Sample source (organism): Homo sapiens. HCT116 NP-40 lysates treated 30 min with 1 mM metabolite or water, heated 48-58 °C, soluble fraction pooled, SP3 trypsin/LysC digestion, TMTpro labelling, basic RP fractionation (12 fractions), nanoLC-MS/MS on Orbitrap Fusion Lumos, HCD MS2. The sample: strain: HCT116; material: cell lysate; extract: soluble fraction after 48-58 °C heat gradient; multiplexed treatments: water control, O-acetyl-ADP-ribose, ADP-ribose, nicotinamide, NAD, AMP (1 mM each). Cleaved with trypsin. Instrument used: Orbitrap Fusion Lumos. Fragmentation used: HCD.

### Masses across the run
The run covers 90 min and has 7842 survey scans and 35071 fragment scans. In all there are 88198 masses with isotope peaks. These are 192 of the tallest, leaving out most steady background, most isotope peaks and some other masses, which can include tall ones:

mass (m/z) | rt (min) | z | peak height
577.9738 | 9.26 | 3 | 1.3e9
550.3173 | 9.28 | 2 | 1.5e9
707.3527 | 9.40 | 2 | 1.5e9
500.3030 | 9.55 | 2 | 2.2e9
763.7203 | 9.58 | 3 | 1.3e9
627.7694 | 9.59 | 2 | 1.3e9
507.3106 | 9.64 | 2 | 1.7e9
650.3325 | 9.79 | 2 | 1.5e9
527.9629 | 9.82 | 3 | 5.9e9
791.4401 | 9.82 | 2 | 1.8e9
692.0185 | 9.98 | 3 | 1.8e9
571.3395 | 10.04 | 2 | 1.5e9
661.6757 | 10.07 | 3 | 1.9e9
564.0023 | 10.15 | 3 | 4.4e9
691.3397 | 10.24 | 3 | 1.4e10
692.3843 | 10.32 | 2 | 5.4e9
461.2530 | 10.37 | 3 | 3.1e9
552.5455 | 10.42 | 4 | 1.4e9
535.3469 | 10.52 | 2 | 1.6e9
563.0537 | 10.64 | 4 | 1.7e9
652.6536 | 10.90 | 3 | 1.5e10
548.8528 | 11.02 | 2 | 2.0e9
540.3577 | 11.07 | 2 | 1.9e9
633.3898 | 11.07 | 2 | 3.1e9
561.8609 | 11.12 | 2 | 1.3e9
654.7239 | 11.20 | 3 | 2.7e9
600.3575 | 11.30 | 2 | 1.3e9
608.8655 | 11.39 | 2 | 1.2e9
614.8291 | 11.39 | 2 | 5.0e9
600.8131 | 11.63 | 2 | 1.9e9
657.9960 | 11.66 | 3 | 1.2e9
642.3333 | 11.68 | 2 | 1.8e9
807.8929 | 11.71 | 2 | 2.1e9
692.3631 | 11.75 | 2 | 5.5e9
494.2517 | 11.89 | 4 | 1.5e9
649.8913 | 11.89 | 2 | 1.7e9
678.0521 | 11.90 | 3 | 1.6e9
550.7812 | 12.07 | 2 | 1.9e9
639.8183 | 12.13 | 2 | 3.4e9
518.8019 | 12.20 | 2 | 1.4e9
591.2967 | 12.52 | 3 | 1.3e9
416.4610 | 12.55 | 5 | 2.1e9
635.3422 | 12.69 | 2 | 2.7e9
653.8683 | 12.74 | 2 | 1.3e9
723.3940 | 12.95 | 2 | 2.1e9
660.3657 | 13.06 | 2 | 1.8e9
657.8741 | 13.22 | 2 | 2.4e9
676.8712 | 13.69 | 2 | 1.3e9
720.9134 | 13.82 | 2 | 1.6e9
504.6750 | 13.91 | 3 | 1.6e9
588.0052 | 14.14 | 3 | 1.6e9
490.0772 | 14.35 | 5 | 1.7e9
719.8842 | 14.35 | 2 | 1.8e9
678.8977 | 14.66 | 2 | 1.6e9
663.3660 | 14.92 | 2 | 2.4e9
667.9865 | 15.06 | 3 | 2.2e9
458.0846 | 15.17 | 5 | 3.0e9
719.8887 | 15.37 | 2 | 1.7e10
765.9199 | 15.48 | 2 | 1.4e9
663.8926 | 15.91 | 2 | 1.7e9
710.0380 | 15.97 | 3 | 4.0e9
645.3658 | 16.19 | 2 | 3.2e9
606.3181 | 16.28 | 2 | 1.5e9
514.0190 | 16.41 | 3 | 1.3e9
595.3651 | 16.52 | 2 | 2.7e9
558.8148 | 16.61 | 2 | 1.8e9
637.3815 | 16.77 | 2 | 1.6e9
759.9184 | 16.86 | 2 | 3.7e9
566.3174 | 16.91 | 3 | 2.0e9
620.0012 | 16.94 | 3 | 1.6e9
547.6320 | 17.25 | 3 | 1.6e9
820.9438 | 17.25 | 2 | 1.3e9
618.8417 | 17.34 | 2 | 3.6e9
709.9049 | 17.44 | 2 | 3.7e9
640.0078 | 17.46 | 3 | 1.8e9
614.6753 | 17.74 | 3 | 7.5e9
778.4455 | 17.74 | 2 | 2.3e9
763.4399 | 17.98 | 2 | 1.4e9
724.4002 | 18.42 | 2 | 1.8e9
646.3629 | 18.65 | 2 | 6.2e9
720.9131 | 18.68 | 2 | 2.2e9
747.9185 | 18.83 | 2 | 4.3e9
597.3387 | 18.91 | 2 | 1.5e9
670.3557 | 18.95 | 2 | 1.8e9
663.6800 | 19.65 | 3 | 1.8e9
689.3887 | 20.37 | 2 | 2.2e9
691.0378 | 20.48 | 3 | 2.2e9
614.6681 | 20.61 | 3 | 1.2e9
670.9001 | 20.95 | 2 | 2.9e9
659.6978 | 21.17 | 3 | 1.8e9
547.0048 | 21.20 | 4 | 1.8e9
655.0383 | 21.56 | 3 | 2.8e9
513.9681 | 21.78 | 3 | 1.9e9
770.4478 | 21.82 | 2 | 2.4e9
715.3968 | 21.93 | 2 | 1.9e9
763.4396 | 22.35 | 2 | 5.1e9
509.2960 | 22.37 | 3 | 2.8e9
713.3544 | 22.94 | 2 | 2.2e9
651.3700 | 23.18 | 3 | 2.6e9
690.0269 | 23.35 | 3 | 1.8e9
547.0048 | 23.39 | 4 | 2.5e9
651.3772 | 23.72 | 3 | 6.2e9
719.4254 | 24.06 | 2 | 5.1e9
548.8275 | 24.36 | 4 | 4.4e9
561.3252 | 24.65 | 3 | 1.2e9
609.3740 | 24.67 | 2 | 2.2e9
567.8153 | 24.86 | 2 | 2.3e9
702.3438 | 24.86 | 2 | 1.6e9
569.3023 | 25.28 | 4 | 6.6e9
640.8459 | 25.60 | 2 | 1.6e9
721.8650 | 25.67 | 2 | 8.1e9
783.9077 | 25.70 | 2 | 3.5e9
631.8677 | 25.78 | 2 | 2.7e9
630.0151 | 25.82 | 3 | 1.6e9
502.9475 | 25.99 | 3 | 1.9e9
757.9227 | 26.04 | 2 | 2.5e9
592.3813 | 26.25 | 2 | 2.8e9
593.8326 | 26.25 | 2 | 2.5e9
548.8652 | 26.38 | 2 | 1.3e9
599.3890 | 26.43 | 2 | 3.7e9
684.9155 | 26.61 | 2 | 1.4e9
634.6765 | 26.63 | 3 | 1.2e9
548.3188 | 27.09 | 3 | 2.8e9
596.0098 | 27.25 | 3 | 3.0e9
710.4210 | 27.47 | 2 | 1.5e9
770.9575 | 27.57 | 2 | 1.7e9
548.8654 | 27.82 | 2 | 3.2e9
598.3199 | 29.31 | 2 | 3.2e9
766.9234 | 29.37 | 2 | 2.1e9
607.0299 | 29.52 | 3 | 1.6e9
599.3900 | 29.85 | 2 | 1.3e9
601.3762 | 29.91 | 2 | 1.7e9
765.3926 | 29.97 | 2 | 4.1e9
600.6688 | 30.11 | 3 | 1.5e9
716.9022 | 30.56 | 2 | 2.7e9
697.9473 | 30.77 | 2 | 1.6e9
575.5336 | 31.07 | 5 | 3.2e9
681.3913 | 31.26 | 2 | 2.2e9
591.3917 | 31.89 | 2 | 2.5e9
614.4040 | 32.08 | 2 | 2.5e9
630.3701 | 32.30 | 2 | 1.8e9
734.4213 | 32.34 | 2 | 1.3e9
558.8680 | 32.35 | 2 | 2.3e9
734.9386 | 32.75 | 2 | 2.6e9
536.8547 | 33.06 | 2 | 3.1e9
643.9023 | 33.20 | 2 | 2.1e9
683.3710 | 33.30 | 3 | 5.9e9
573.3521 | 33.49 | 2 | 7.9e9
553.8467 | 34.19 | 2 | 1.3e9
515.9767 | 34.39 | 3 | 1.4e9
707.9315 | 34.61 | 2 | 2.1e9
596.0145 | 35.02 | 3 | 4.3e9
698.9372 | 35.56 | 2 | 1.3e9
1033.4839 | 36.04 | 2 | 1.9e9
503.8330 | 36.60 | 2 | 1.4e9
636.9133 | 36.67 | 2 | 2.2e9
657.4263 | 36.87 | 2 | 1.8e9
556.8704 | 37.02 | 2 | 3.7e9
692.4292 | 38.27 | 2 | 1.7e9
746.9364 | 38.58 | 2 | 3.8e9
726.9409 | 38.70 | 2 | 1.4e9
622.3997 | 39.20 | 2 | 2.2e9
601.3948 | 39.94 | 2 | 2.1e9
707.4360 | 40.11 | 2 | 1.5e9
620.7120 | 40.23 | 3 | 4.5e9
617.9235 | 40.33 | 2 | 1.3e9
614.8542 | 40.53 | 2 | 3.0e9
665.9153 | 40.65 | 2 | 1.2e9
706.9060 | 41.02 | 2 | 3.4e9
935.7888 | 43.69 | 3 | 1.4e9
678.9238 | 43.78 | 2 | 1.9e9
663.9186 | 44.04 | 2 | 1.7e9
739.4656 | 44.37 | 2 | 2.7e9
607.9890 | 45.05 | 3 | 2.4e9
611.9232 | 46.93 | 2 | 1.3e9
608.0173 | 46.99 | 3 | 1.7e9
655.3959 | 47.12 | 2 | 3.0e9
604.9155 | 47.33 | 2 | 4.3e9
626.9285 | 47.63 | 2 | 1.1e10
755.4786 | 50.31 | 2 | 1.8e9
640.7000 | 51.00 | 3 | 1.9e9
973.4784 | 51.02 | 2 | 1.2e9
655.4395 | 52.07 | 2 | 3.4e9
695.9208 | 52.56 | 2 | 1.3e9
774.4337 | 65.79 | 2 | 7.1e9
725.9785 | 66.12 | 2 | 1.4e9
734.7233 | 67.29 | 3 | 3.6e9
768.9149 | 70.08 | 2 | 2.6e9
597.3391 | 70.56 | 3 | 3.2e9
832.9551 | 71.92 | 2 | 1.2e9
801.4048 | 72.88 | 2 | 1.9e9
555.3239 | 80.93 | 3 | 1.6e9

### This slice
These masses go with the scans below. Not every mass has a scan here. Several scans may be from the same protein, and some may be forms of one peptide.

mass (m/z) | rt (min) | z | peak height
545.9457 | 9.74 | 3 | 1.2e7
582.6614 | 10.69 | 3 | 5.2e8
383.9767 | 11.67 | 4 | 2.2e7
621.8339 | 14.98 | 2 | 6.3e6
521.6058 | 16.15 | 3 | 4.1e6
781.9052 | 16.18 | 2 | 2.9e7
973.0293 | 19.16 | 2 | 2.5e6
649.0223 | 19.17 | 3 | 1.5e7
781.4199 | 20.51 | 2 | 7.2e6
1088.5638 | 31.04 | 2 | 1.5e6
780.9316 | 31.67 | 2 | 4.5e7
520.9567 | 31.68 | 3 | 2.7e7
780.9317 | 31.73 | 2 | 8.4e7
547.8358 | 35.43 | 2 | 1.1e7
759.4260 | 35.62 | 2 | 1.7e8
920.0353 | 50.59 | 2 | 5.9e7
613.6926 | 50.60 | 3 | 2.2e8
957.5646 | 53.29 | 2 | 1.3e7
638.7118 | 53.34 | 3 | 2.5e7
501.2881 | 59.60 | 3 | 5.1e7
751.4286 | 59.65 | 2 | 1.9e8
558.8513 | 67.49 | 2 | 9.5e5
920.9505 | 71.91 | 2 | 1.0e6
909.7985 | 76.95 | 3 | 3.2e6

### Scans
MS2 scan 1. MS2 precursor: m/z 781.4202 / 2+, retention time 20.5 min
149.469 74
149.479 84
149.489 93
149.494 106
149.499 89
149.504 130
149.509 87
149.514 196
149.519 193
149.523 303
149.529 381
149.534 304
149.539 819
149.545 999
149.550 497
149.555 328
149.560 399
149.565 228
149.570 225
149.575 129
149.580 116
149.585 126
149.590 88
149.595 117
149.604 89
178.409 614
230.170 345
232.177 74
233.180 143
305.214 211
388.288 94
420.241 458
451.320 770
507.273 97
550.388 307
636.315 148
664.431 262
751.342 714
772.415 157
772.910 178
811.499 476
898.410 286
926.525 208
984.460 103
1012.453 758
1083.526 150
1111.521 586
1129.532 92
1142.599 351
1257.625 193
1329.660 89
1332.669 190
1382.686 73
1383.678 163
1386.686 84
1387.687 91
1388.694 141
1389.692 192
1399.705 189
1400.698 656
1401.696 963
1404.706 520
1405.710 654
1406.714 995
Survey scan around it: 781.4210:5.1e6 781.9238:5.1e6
Sequence: (tmtpro)-DSEDFNVK(tmtpro) [0.99]
Protein: tRNA pseudouridine(38/39) synthase (PUS3, Q9BZE2)
Identified fragments: 305.214 = cleaved tag, 420.241 = b(1), 451.320 = y(1), 507.273 = b(2), 550.388 = y(2), 636.315 = b(3), 664.431 = y(3), 751.342 = b(4), 772.415 = precursor-H2O++, 772.910 = precursor-NH3++, 811.499 = y(4), 898.410 = b(5), 926.525 = y(5), 984.460 = a(6), 1012.453 = b(6), 1083.526 = a(7), 1111.521 = b(7), 1142.599 = y(7)

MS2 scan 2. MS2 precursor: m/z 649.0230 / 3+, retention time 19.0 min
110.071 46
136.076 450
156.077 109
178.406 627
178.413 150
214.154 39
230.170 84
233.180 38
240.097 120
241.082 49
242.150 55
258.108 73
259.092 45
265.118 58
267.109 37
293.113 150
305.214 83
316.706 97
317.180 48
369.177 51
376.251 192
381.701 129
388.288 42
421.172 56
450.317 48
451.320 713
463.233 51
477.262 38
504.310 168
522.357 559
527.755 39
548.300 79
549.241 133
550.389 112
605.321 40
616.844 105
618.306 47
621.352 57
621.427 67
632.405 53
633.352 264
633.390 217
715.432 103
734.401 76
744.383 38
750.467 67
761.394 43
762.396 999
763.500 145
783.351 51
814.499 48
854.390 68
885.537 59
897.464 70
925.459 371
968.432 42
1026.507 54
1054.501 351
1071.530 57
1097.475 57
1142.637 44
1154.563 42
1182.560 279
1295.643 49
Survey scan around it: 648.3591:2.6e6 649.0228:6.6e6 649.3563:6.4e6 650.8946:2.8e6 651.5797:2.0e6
Sequence: (tmtpro)-AQEEYEQIQAK(tmtpro) [0.99]
Protein: Thyroid transcription factor 1-associated protein 26 (CCDC59, Q9P031)
Identified fragments: 136.076 = imm(Y), 214.154 = int. QI-CO, 240.097 = int. QE-H2O, 241.082 = int. EE-H2O, 242.150 = int. QI, 258.108 = int. QE, 259.092 = int. EE, 265.118 = int. EY-CO, 293.113 = int. EY, 305.214 = cleaved tag, 376.251 = b(1), 421.172 = int. YEQ, 451.320 = y(1), 504.310 = b(2), 522.357 = y(2), 632.405 = y(3)-H2O, 633.352 = b(3), 633.390 = y(3)-NH3, 734.401 = a(4), 744.383 = b(4)-H2O, 762.396 = b(4), 763.500 = y(4), 897.464 = a(5), 925.459 = b(5), 1026.507 = a(6), 1054.501 = b(6), 1154.563 = a(7), 1182.560 = b(7), 1295.643 = b(8)
Another precursor seems to contribute: (tmtpro)-APLEVAQEH, charge 2, m/z 649.36; its peaks: 156.077 = y(1), 715.432 = b(4), 814.499 = b(5), 885.537 = b(6), 1142.637 = b(8)

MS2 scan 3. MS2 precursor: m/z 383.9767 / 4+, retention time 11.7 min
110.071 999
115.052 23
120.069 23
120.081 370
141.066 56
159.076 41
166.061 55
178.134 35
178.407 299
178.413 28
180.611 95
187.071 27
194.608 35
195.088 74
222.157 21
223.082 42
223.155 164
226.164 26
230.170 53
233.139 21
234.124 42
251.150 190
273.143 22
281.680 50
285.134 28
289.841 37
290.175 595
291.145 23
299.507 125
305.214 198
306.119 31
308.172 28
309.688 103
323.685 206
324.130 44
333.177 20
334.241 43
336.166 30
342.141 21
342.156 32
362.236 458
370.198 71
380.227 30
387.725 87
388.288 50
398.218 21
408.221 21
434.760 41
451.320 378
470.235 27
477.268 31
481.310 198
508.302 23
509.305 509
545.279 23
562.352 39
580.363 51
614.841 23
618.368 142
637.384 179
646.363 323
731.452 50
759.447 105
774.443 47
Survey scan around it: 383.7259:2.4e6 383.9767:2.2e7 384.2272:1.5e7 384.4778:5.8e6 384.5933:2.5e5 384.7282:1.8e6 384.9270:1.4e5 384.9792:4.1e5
Sequence: (tmtpro)-GFHLHGEK(tmtpro) [0.99]
Protein: Na(+)/H(+) exchange regulatory cofactor NHE-RF1 (NHERF1, O14745) (or a close relative)
Identified fragments: 110.071 = imm(H), 120.081 = imm(F), 159.076 = int. GE-CO, 187.071 = int. GE, 195.088 = int. HG, 223.155 = int. HL-CO, 226.164 = y(1)++, 251.150 = int. HL, 281.680 = y(2)-H2O++, 285.134 = int. FH, 299.507 = b(5)+++, 305.214 = cleaved tag, 306.119 = int. HGE-H2O, 308.172 = int. LHG, 323.685 = b(3)++, 324.130 = int. HGE, 334.241 = a(1), 362.236 = b(1), 380.227 = b(4)++, 387.725 = y(4)++, 398.218 = int. FHL, 451.320 = y(1), 477.268 = b(6)++, 481.310 = a(2), 509.305 = b(2), 562.352 = y(2)-H2O, 580.363 = y(2), 618.368 = a(3), 637.384 = y(3), 646.363 = b(3), 731.452 = a(4), 759.447 = b(4), 774.443 = y(4)

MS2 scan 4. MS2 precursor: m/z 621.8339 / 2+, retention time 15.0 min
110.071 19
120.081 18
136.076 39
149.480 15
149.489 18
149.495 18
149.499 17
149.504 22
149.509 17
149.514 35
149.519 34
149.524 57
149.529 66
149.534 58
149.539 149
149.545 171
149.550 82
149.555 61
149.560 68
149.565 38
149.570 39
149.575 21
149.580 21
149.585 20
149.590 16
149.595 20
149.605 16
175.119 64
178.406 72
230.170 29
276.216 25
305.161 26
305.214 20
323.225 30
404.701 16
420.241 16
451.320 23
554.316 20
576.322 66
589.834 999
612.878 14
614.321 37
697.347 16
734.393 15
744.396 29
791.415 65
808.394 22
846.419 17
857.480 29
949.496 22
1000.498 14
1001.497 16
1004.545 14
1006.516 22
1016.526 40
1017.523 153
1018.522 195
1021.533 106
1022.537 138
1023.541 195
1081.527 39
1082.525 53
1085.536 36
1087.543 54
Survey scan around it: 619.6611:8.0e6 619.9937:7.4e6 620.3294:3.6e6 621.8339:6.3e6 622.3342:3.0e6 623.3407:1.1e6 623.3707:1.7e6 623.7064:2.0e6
Sequence: (tmtpro)-M(ox)GGNQLFR [0.90]
Protein: N-acetylgalactosaminyltransferase 7 (GALNT7, Q86SF2)
Identified fragments: 120.081 = imm(F), 175.119 = y(1), 305.161 = y(2)-NH3, 305.214 = cleaved tag, 589.834 = precursor-CH4SO++, 734.393 = y(6), 744.396 = b(5)-CH4SO, 791.415 = y(7), 808.394 = b(5), 857.480 = b(6)-CH4SO, 1004.545 = b(7)-CH4SO

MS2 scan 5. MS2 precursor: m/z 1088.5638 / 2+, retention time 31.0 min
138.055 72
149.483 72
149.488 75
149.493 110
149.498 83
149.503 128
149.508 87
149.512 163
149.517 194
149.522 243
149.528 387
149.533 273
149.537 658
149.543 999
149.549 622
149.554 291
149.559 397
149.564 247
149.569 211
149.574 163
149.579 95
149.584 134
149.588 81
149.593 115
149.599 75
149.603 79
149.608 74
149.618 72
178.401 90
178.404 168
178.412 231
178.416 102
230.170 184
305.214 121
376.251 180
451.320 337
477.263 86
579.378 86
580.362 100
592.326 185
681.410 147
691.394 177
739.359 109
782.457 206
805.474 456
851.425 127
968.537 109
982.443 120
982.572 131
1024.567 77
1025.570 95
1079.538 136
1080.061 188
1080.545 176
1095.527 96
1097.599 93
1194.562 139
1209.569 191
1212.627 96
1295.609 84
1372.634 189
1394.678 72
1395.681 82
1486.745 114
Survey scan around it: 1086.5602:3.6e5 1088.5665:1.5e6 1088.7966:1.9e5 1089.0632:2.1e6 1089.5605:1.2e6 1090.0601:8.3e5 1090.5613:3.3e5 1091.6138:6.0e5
Sequence: (tmtpro)-ASEVC(cam)LDDTVTTEK(tmtpro) [0.99]
Protein: Nischarin (NISCH, Q9Y2I1)
Identified fragments: 305.214 = cleaved tag, 376.251 = b(1), 451.320 = y(1), 580.362 = y(2), 592.326 = b(3), 681.410 = y(3), 691.394 = b(4), 782.457 = y(4), 851.425 = b(5), 982.572 = y(6), 1079.538 = b(7), 1080.061 = precursor-NH3++, 1080.545 = b(7) 13C, 1097.599 = y(7), 1194.562 = b(8), 1212.627 = y(8), 1295.609 = b(9), 1394.678 = b(10), 1395.681 = b(10) 13C

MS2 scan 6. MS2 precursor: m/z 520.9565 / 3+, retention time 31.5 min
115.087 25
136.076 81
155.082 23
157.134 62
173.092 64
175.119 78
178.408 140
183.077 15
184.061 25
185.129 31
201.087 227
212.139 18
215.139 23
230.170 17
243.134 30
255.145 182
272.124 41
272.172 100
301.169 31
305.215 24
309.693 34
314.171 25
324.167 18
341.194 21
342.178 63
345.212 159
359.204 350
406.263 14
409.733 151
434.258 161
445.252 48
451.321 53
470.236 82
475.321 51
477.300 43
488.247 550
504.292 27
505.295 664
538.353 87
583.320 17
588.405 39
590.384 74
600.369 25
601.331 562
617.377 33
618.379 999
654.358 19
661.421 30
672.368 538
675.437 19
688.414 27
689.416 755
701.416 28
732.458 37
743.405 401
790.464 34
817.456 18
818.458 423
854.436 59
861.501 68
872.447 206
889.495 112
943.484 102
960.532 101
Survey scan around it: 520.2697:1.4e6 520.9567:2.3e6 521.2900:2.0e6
Sequence: (tmtpro)-EALAEAALESPR [0.99]
Protein: Na(+)/H(+) exchange regulatory cofactor NHE-RF1 (NHERF1, O14745)
Identified fragments: 157.134 = int. AL-CO, 173.092 = int. AE-CO, 175.119 = y(1), 183.077 = int. AE-H2O, 185.129 = int. AL, 201.087 = int. AE, 215.139 = int. LE-CO, 243.134 = int. LE, 255.145 = y(2)-NH3, 272.124 = int. AEA, 272.172 = y(2), 301.169 = y(5)++, 305.215 = cleaved tag, 314.171 = int. LAE, 341.194 = y(3)-H2O, 342.178 = y(3)-NH3, 359.204 = y(3), 406.263 = a(1), 434.258 = b(1), 470.236 = y(4)-H2O, 477.300 = a(2), 488.247 = y(4), 505.295 = b(2), 583.320 = y(5)-H2O, 590.384 = a(3), 600.369 = b(3)-H2O, 601.331 = y(5), 618.379 = b(3), 654.358 = y(6)-H2O, 661.421 = a(4), 672.368 = y(6), 689.416 = b(4), 743.405 = y(7), 790.464 = a(5), 818.458 = b(5), 854.436 = y(8)-H2O, 861.501 = a(6), 872.447 = y(8), 889.495 = b(6), 943.484 = y(9), 960.532 = b(7)

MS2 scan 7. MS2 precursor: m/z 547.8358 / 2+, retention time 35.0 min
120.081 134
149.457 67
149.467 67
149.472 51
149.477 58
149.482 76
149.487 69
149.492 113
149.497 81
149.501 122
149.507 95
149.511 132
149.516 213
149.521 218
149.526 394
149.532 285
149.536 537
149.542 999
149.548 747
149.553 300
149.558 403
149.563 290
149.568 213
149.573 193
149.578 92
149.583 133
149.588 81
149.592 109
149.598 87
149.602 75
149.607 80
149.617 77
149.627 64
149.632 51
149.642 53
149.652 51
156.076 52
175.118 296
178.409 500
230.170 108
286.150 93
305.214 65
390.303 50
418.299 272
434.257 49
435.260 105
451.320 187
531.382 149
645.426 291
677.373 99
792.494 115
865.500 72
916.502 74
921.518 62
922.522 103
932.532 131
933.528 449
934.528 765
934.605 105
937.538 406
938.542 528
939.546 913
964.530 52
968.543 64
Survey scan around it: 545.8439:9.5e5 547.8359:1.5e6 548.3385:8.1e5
Sequence: (tmtpro)-ILNGAFR [0.80]
Protein: Lysine-specific demethylase PHF2 (PHF2, O75151), if the peptide is right
Identified fragments: 120.081 = imm(F), 175.118 = y(1), 305.214 = cleaved tag, 390.303 = a(1), 418.299 = b(1), 531.382 = b(2), 645.426 = b(3), 677.373 = y(6)

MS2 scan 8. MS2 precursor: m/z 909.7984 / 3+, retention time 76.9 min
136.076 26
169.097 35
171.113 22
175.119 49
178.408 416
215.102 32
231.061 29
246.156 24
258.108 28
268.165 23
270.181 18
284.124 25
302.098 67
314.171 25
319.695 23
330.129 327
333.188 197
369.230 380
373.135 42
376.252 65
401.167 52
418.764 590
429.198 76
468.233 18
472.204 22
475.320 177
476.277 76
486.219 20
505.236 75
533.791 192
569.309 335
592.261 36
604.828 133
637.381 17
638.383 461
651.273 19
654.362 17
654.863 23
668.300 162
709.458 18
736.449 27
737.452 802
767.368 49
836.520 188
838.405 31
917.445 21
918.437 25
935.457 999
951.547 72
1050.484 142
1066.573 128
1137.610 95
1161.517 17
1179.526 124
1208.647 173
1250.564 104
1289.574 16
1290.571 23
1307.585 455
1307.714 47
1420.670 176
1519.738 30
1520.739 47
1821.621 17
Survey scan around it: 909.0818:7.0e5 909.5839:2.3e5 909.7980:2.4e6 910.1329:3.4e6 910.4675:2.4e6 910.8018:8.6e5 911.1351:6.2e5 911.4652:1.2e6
Sequence: (tmtpro)-AVYVVDDAAVLGAEDPAVYGDSAR [0.99]
Protein: Protein KTI12 homolog (KTI12, Q96EK9)
Identified fragments: 136.076 = imm(Y), 169.097 = int. PA, 171.113 = int. AV, 175.119 = y(1), 215.102 = int. VD, 231.061 = int. DD, 246.156 = y(2), 258.108 = int. DAA, 268.165 = int. PAV, 270.181 = int. VLG, 284.124 = int. DPA, 302.098 = int. DDA, 314.171 = int. VVD, 330.129 = int. VDD, 333.188 = y(3), 373.135 = int. DDAA, 376.252 = b(1), 401.167 = int. VDDA, 429.198 = int. VVDD, 468.233 = y(9)++, 475.320 = b(2), 505.236 = y(5), 638.383 = b(3), 651.273 = y(6)-NH3, 668.300 = y(6), 709.458 = a(4), 737.452 = b(4), 767.368 = y(7), 836.520 = b(5), 838.405 = y(8), 917.445 = y(9)-H2O, 918.437 = y(9)-NH3, 935.457 = y(9), 951.547 = b(6), 1050.484 = y(10), 1066.573 = b(7), 1137.610 = b(8), 1161.517 = y(11)-H2O, 1179.526 = y(11), 1208.647 = b(9), 1250.564 = y(12), 1289.574 = y(13)-H2O, 1290.571 = y(13)-H2O 13C, 1307.585 = y(13), 1307.714 = b(10), 1420.670 = y(14), 1519.738 = y(15), 1520.739 = y(15) 13C

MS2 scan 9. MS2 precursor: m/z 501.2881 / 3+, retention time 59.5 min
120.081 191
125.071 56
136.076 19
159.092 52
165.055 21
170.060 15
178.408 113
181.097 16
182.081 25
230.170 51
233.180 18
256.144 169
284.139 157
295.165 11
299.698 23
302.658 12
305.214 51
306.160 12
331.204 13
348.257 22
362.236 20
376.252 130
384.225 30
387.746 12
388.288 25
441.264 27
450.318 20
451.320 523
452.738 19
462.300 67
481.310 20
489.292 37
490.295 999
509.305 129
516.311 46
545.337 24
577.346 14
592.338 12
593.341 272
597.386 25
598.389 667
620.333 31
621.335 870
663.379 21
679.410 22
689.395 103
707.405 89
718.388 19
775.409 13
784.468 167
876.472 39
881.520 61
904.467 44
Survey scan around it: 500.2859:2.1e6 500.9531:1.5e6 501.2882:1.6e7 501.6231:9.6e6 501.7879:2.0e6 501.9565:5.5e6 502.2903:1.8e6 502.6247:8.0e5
Sequence: (tmtpro)-ANMPWFK(tmtpro) [0.99]
Protein: Elongation factor 1-alpha 1 (EEF1A1, P68104) (or a close relative)
Identified fragments: 120.081 = imm(F), 159.092 = imm(W), 256.144 = int. PW-CO, 284.139 = int. PW, 299.698 = y(2)++, 305.214 = cleaved tag, 348.257 = a(1), 376.252 = b(1), 384.225 = y(3)-NH3++, 441.264 = y(4)++, 451.320 = y(1), 462.300 = a(2), 490.295 = b(2), 593.341 = a(3), 598.389 = y(2), 621.335 = b(3), 718.388 = b(4), 784.468 = y(3), 876.472 = a(5), 881.520 = y(4), 904.467 = b(5)

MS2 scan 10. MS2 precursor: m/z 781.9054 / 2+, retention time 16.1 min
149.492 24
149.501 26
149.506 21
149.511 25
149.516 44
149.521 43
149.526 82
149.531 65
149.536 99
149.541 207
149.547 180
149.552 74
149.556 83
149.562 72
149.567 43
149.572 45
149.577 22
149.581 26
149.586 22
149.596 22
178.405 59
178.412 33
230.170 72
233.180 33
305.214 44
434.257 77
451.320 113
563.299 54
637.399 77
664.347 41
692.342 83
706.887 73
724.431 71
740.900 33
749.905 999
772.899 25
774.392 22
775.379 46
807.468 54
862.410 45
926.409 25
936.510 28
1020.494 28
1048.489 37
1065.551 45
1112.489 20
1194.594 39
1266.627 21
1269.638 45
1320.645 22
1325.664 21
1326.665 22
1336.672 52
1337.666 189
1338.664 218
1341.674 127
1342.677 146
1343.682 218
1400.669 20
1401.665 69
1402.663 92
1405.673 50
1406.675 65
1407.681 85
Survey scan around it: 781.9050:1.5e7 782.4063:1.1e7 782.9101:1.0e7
Sequence: (tmtpro)-EEEM(ox)SWK(tmtpro) [0.90]
Protein: BRISC and BRCA1-A complex member 1 (BABAM1, Q9NWV8)
Identified fragments: 305.214 = cleaved tag, 434.257 = b(1), 451.320 = y(1), 563.299 = b(2), 637.399 = y(2), 664.347 = a(3), 692.342 = b(3), 724.431 = y(3), 749.905 = precursor-CH4SO++, 772.899 = precursor-H2O++, 775.379 = b(4)-CH4SO, 807.468 = y(4)-CH4SO, 862.410 = b(5)-CH4SO, 926.409 = b(5), 936.510 = y(5)-CH4SO, 1048.489 = b(6)-CH4SO, 1065.551 = y(6)-CH4SO, 1112.489 = b(6)

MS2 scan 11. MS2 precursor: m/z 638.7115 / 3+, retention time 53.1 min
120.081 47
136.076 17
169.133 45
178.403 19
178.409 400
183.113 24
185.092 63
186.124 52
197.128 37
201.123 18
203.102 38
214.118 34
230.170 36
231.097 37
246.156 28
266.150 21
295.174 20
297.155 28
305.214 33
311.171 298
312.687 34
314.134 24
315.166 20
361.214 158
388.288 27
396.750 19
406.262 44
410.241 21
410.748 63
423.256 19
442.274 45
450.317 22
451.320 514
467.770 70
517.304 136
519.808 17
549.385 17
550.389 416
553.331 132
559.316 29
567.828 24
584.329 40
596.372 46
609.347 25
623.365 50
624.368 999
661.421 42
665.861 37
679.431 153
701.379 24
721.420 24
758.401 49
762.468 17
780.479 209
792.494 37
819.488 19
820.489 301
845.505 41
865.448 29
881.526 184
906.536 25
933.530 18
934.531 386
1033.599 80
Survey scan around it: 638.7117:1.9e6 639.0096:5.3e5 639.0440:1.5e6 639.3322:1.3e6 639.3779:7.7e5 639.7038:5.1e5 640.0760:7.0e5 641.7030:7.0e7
Sequence: (tmtpro)-TFAPVNVTTEVK(tmtpro) [0.99]
Protein: Elongation factor 1-alpha 1 (EEF1A1, P68104) (or a close relative)
Identified fragments: 120.081 = imm(F), 169.133 = int. PV-CO, 183.113 = int. VT-H2O, 185.092 = int. TT-H2O, 186.124 = int. VN-CO, 197.128 = int. PV, 201.123 = int. VT, 203.102 = int. TT, 214.118 = int. VN, 231.097 = int. TE, 297.155 = int. NVT-H2O, 305.214 = cleaved tag, 311.171 = int. PVN, 315.166 = int. NVT, 406.262 = b(1), 410.241 = int. PVNV, 451.320 = y(1), 550.389 = y(2), 553.331 = b(2), 596.372 = a(3), 624.368 = b(3), 661.421 = y(3)-H2O, 679.431 = y(3), 721.420 = b(4), 762.468 = y(4)-H2O, 780.479 = y(4), 792.494 = a(5), 820.489 = b(5), 881.526 = y(5), 906.536 = a(6), 934.531 = b(6), 1033.599 = b(7)

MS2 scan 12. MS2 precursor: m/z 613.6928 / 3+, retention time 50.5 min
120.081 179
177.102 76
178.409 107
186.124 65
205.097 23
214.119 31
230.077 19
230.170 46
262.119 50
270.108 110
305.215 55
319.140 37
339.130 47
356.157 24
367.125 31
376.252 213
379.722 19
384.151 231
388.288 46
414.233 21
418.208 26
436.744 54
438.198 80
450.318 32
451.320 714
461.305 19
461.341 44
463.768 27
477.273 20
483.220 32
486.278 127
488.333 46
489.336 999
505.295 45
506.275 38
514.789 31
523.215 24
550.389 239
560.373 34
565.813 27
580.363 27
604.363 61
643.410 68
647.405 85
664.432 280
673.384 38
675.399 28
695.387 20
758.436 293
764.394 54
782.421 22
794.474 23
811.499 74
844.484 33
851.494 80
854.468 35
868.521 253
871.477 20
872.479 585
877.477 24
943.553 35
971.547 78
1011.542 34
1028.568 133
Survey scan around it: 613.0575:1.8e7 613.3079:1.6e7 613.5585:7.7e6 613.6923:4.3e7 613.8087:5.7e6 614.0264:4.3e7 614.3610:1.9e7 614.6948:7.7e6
Sequence: (tmtpro)-ALPGDNVGFNVK(tmtpro) [0.99]
Protein: Elongation factor 1-alpha 1 (EEF1A1, P68104) (or a close relative)
Identified fragments: 120.081 = imm(F), 177.102 = int. GF-CO, 186.124 = int. NV-CO, 205.097 = int. GF, 214.119 = int. NV, 230.077 = int. DN, 262.119 = int. FN, 270.108 = int. PGD, 305.215 = cleaved tag, 319.140 = int. GFN, 376.252 = b(1), 384.151 = int. PGDN, 418.208 = int. NVGF, 451.320 = y(1), 461.341 = a(2), 483.220 = int. PGDNV, 489.336 = b(2), 550.389 = y(2), 643.410 = b(4), 647.405 = y(3)-NH3, 664.432 = y(3), 758.436 = b(5), 794.474 = y(4)-NH3, 811.499 = y(4), 844.484 = a(6), 851.494 = y(5)-NH3, 854.468 = b(6)-H2O, 868.521 = y(5), 872.479 = b(6), 943.553 = a(7), 971.547 = b(7), 1011.542 = b(8)-NH3, 1028.568 = b(8)

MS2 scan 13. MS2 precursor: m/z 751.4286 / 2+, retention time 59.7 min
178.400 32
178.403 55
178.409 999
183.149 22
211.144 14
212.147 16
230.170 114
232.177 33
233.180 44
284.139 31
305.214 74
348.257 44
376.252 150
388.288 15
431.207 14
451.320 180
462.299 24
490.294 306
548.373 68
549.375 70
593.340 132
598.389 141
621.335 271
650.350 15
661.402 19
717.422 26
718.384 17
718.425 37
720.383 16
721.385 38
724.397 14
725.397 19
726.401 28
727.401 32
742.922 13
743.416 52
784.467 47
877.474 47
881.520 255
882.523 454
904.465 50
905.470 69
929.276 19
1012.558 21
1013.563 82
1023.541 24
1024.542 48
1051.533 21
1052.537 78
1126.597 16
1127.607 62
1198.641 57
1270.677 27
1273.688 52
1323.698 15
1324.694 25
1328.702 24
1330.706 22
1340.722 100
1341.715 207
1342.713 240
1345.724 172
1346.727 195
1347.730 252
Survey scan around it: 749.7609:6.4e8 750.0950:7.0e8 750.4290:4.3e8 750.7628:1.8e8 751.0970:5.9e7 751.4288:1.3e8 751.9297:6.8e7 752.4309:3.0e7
The same neutral mass as scan 9, in a different charge state and at about the same time. The peaks in common include scan 9's b(2), b(3), b(4), b(5), y(1), y(2), y(3) and y(4).
Sequence: (tmtpro)-ANMPWFK(tmtpro) [0.99]
Protein: Elongation factor 1-alpha 1 (EEF1A1, P68104) (or a close relative)
Identified fragments: 305.214 = cleaved tag, 348.257 = a(1), 376.252 = b(1), 431.207 = int. PWF, 451.320 = y(1), 462.299 = a(2), 490.294 = b(2), 593.340 = a(3), 598.389 = y(2), 621.335 = b(3), 718.384 = b(4), 784.467 = y(3), 881.520 = y(4), 904.465 = b(5), 1012.558 = y(5), 1023.541 = a(6), 1051.533 = b(6), 1126.597 = y(6)

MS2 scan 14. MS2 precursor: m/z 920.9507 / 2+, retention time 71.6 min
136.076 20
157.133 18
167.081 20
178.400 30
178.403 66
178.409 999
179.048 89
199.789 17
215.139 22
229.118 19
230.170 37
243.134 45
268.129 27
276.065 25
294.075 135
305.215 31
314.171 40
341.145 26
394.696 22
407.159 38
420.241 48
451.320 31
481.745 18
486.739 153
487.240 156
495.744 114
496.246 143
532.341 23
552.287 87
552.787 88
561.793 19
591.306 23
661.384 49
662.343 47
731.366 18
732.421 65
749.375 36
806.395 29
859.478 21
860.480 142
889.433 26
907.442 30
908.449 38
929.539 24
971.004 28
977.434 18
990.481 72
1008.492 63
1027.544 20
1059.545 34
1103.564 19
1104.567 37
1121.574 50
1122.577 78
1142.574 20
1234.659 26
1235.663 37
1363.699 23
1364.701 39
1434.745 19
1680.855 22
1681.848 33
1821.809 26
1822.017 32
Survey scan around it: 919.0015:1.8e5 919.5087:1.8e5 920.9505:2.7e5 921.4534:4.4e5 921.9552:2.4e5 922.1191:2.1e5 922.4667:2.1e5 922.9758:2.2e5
Sequence: (tmtpro)-DGNASGTTLLEALDC(cam) [0.99]
Protein: Elongation factor 1-alpha 1 (EEF1A1, P68104) (or a close relative)
Identified fragments: 179.048 = y(1), 276.065 = y(2)-H2O, 294.075 = y(2), 305.215 = cleaved tag, 314.171 = int. LEA, 407.159 = y(3), 420.241 = b(1), 591.306 = b(3), 662.343 = b(4), 731.366 = b(5)-H2O, 749.375 = b(5), 806.395 = b(6), 889.433 = b(7)-H2O, 907.442 = b(7), 990.481 = b(8)-H2O, 1008.492 = b(8), 1103.564 = b(9)-H2O, 1121.574 = b(9), 1234.659 = b(10), 1235.663 = b(10) 13C, 1363.699 = b(11), 1434.745 = b(12)

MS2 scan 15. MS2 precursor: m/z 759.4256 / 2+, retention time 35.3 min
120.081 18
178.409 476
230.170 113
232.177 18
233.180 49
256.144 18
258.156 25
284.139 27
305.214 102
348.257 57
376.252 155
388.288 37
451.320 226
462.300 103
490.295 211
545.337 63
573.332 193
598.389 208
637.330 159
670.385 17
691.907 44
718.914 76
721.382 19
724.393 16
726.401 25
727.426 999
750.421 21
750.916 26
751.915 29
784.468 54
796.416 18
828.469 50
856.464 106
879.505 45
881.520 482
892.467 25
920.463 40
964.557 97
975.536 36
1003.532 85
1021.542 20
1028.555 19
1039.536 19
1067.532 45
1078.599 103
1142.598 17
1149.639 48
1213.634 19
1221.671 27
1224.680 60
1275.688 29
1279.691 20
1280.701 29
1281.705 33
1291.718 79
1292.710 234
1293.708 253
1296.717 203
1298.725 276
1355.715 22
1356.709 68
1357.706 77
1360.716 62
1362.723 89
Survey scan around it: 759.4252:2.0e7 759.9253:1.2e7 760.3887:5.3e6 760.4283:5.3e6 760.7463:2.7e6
Compared with scan 13, this peptide measures about 15.99 Da heavier. Shared peaks include that scan's b(1), b(2), y(1), y(2), y(3) and y(4). Moved by the same mass: that scan's b(3) to 637.330, b(5) to 920.463, b(6) to 1067.532, y(5) to 1028.555, y(6) to 1142.598.
Sequence: (tmtpro)-ANM(ox)PWFK(tmtpro) [0.99]
Protein: Elongation factor 1-alpha 1 (EEF1A1, P68104) (or a close relative)
Identified fragments: 120.081 = imm(F), 305.214 = cleaved tag, 348.257 = a(1), 376.252 = b(1), 451.320 = y(1), 462.300 = a(2), 490.295 = b(2), 573.332 = b(3)-CH4SO, 598.389 = y(2), 637.330 = b(3), 670.385 = b(4)-CH4SO, 727.426 = precursor-CH4SO++, 750.421 = precursor-H2O++, 750.916 = precursor-NH3++, 784.468 = y(3), 856.464 = b(5)-CH4SO, 881.520 = y(4), 892.467 = a(5), 920.463 = b(5), 964.557 = y(5)-CH4SO, 1003.532 = b(6)-CH4SO, 1028.555 = y(5), 1039.536 = a(6), 1067.532 = b(6), 1078.599 = y(6)-CH4SO, 1142.598 = y(6)

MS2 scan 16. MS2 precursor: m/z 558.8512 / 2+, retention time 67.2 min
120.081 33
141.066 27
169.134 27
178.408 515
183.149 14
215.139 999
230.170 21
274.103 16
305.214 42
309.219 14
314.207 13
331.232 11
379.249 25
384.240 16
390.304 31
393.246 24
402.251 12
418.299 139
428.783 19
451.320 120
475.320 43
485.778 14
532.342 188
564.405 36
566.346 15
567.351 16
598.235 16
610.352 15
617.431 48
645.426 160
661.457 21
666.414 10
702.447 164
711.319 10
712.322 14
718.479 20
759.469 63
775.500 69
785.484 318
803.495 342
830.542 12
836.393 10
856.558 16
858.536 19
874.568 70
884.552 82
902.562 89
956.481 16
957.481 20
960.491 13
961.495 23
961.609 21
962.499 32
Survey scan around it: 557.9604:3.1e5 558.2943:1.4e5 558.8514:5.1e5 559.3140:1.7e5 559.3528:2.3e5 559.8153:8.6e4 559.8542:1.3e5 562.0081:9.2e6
Sequence: (tmtpro)-IGGIGTVPV [0.99]
Protein: Elongation factor 1-alpha 1 (EEF1A1, P68104) (or a close relative)
Identified fragments: 215.139 = y(2), 305.214 = cleaved tag, 314.207 = y(3), 390.304 = a(1), 418.299 = b(1), 475.320 = b(2), 532.342 = b(3), 567.351 = y(6)-H2O, 617.431 = a(4), 645.426 = b(4), 702.447 = b(5), 775.500 = a(6), 785.484 = b(6)-H2O, 803.495 = b(6), 874.568 = a(7), 884.552 = b(7)-H2O, 902.562 = b(7)

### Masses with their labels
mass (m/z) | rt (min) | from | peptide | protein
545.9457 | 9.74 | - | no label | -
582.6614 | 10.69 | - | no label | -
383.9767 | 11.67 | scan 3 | (tmtpro)-GFHLHGEK(tmtpro) | NHERF1 (or a close relative)
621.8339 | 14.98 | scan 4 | (tmtpro)-M(ox)GGNQLFR | GALNT7
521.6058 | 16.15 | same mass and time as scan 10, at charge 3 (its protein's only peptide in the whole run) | (tmtpro)-EEEM(ox)SWK(tmtpro) | BABAM1 (rests on one peptide)
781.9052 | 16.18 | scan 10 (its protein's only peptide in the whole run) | (tmtpro)-EEEM(ox)SWK(tmtpro) | BABAM1 (rests on one peptide)
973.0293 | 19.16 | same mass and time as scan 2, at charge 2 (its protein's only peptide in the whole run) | (tmtpro)-AQEEYEQIQAK(tmtpro) | CCDC59 (rests on one peptide)
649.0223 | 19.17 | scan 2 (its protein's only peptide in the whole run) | (tmtpro)-AQEEYEQIQAK(tmtpro) | CCDC59 (rests on one peptide)
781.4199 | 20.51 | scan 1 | (tmtpro)-DSEDFNVK(tmtpro) | PUS3
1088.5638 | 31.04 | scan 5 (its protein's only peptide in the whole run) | (tmtpro)-ASEVC(cam)LDDTVTTEK(tmtpro) | NISCH (rests on one peptide)
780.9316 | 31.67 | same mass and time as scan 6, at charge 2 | (tmtpro)-EALAEAALESPR | NHERF1
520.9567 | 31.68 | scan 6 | (tmtpro)-EALAEAALESPR | NHERF1
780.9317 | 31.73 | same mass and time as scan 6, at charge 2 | (tmtpro)-EALAEAALESPR | NHERF1
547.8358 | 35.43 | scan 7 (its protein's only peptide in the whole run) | (tmtpro)-ILNGAFR (uncertain) | PHF2, if the peptide is right (rests on one peptide)
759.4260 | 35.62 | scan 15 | (tmtpro)-ANM(ox)PWFK(tmtpro) | EEF1A1 (or a close relative)
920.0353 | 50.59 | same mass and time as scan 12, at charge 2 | (tmtpro)-ALPGDNVGFNVK(tmtpro) | EEF1A1 (or a close relative)
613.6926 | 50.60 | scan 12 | (tmtpro)-ALPGDNVGFNVK(tmtpro) | EEF1A1 (or a close relative)
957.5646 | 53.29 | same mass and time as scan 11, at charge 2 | (tmtpro)-TFAPVNVTTEVK(tmtpro) | EEF1A1 (or a close relative)
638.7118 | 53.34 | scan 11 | (tmtpro)-TFAPVNVTTEVK(tmtpro) | EEF1A1 (or a close relative)
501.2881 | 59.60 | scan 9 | (tmtpro)-ANMPWFK(tmtpro) | EEF1A1 (or a close relative)
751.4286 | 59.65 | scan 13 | (tmtpro)-ANMPWFK(tmtpro) | EEF1A1 (or a close relative)
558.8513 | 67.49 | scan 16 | (tmtpro)-IGGIGTVPV | EEF1A1 (or a close relative)
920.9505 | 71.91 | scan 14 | (tmtpro)-DGNASGTTLLEALDC(cam) | EEF1A1 (or a close relative)
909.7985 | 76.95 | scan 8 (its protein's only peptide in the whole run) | (tmtpro)-AVYVVDDAAVLGAEDPAVYGDSAR | KTI12 (rests on one peptide)

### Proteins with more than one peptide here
- Scans 3 and 6: 2 peptides of Na(+)/H(+) exchange regulatory cofactor NHE-RF1 (NHERF1, O14745). These scans cover residues 25-32 and 271-282 of its 358 residues. 1 of the peptides could also come from a close relative.
- Scans 9, 11, 12, 13, 14, 15 and 16: 5 peptides of Elongation factor 1-alpha 1 (EEF1A1, P68104). These scans cover residues 206-212, 220-234, 256-264, 279-290 and 302-313 of its 462 residues. Each could also come from a close relative.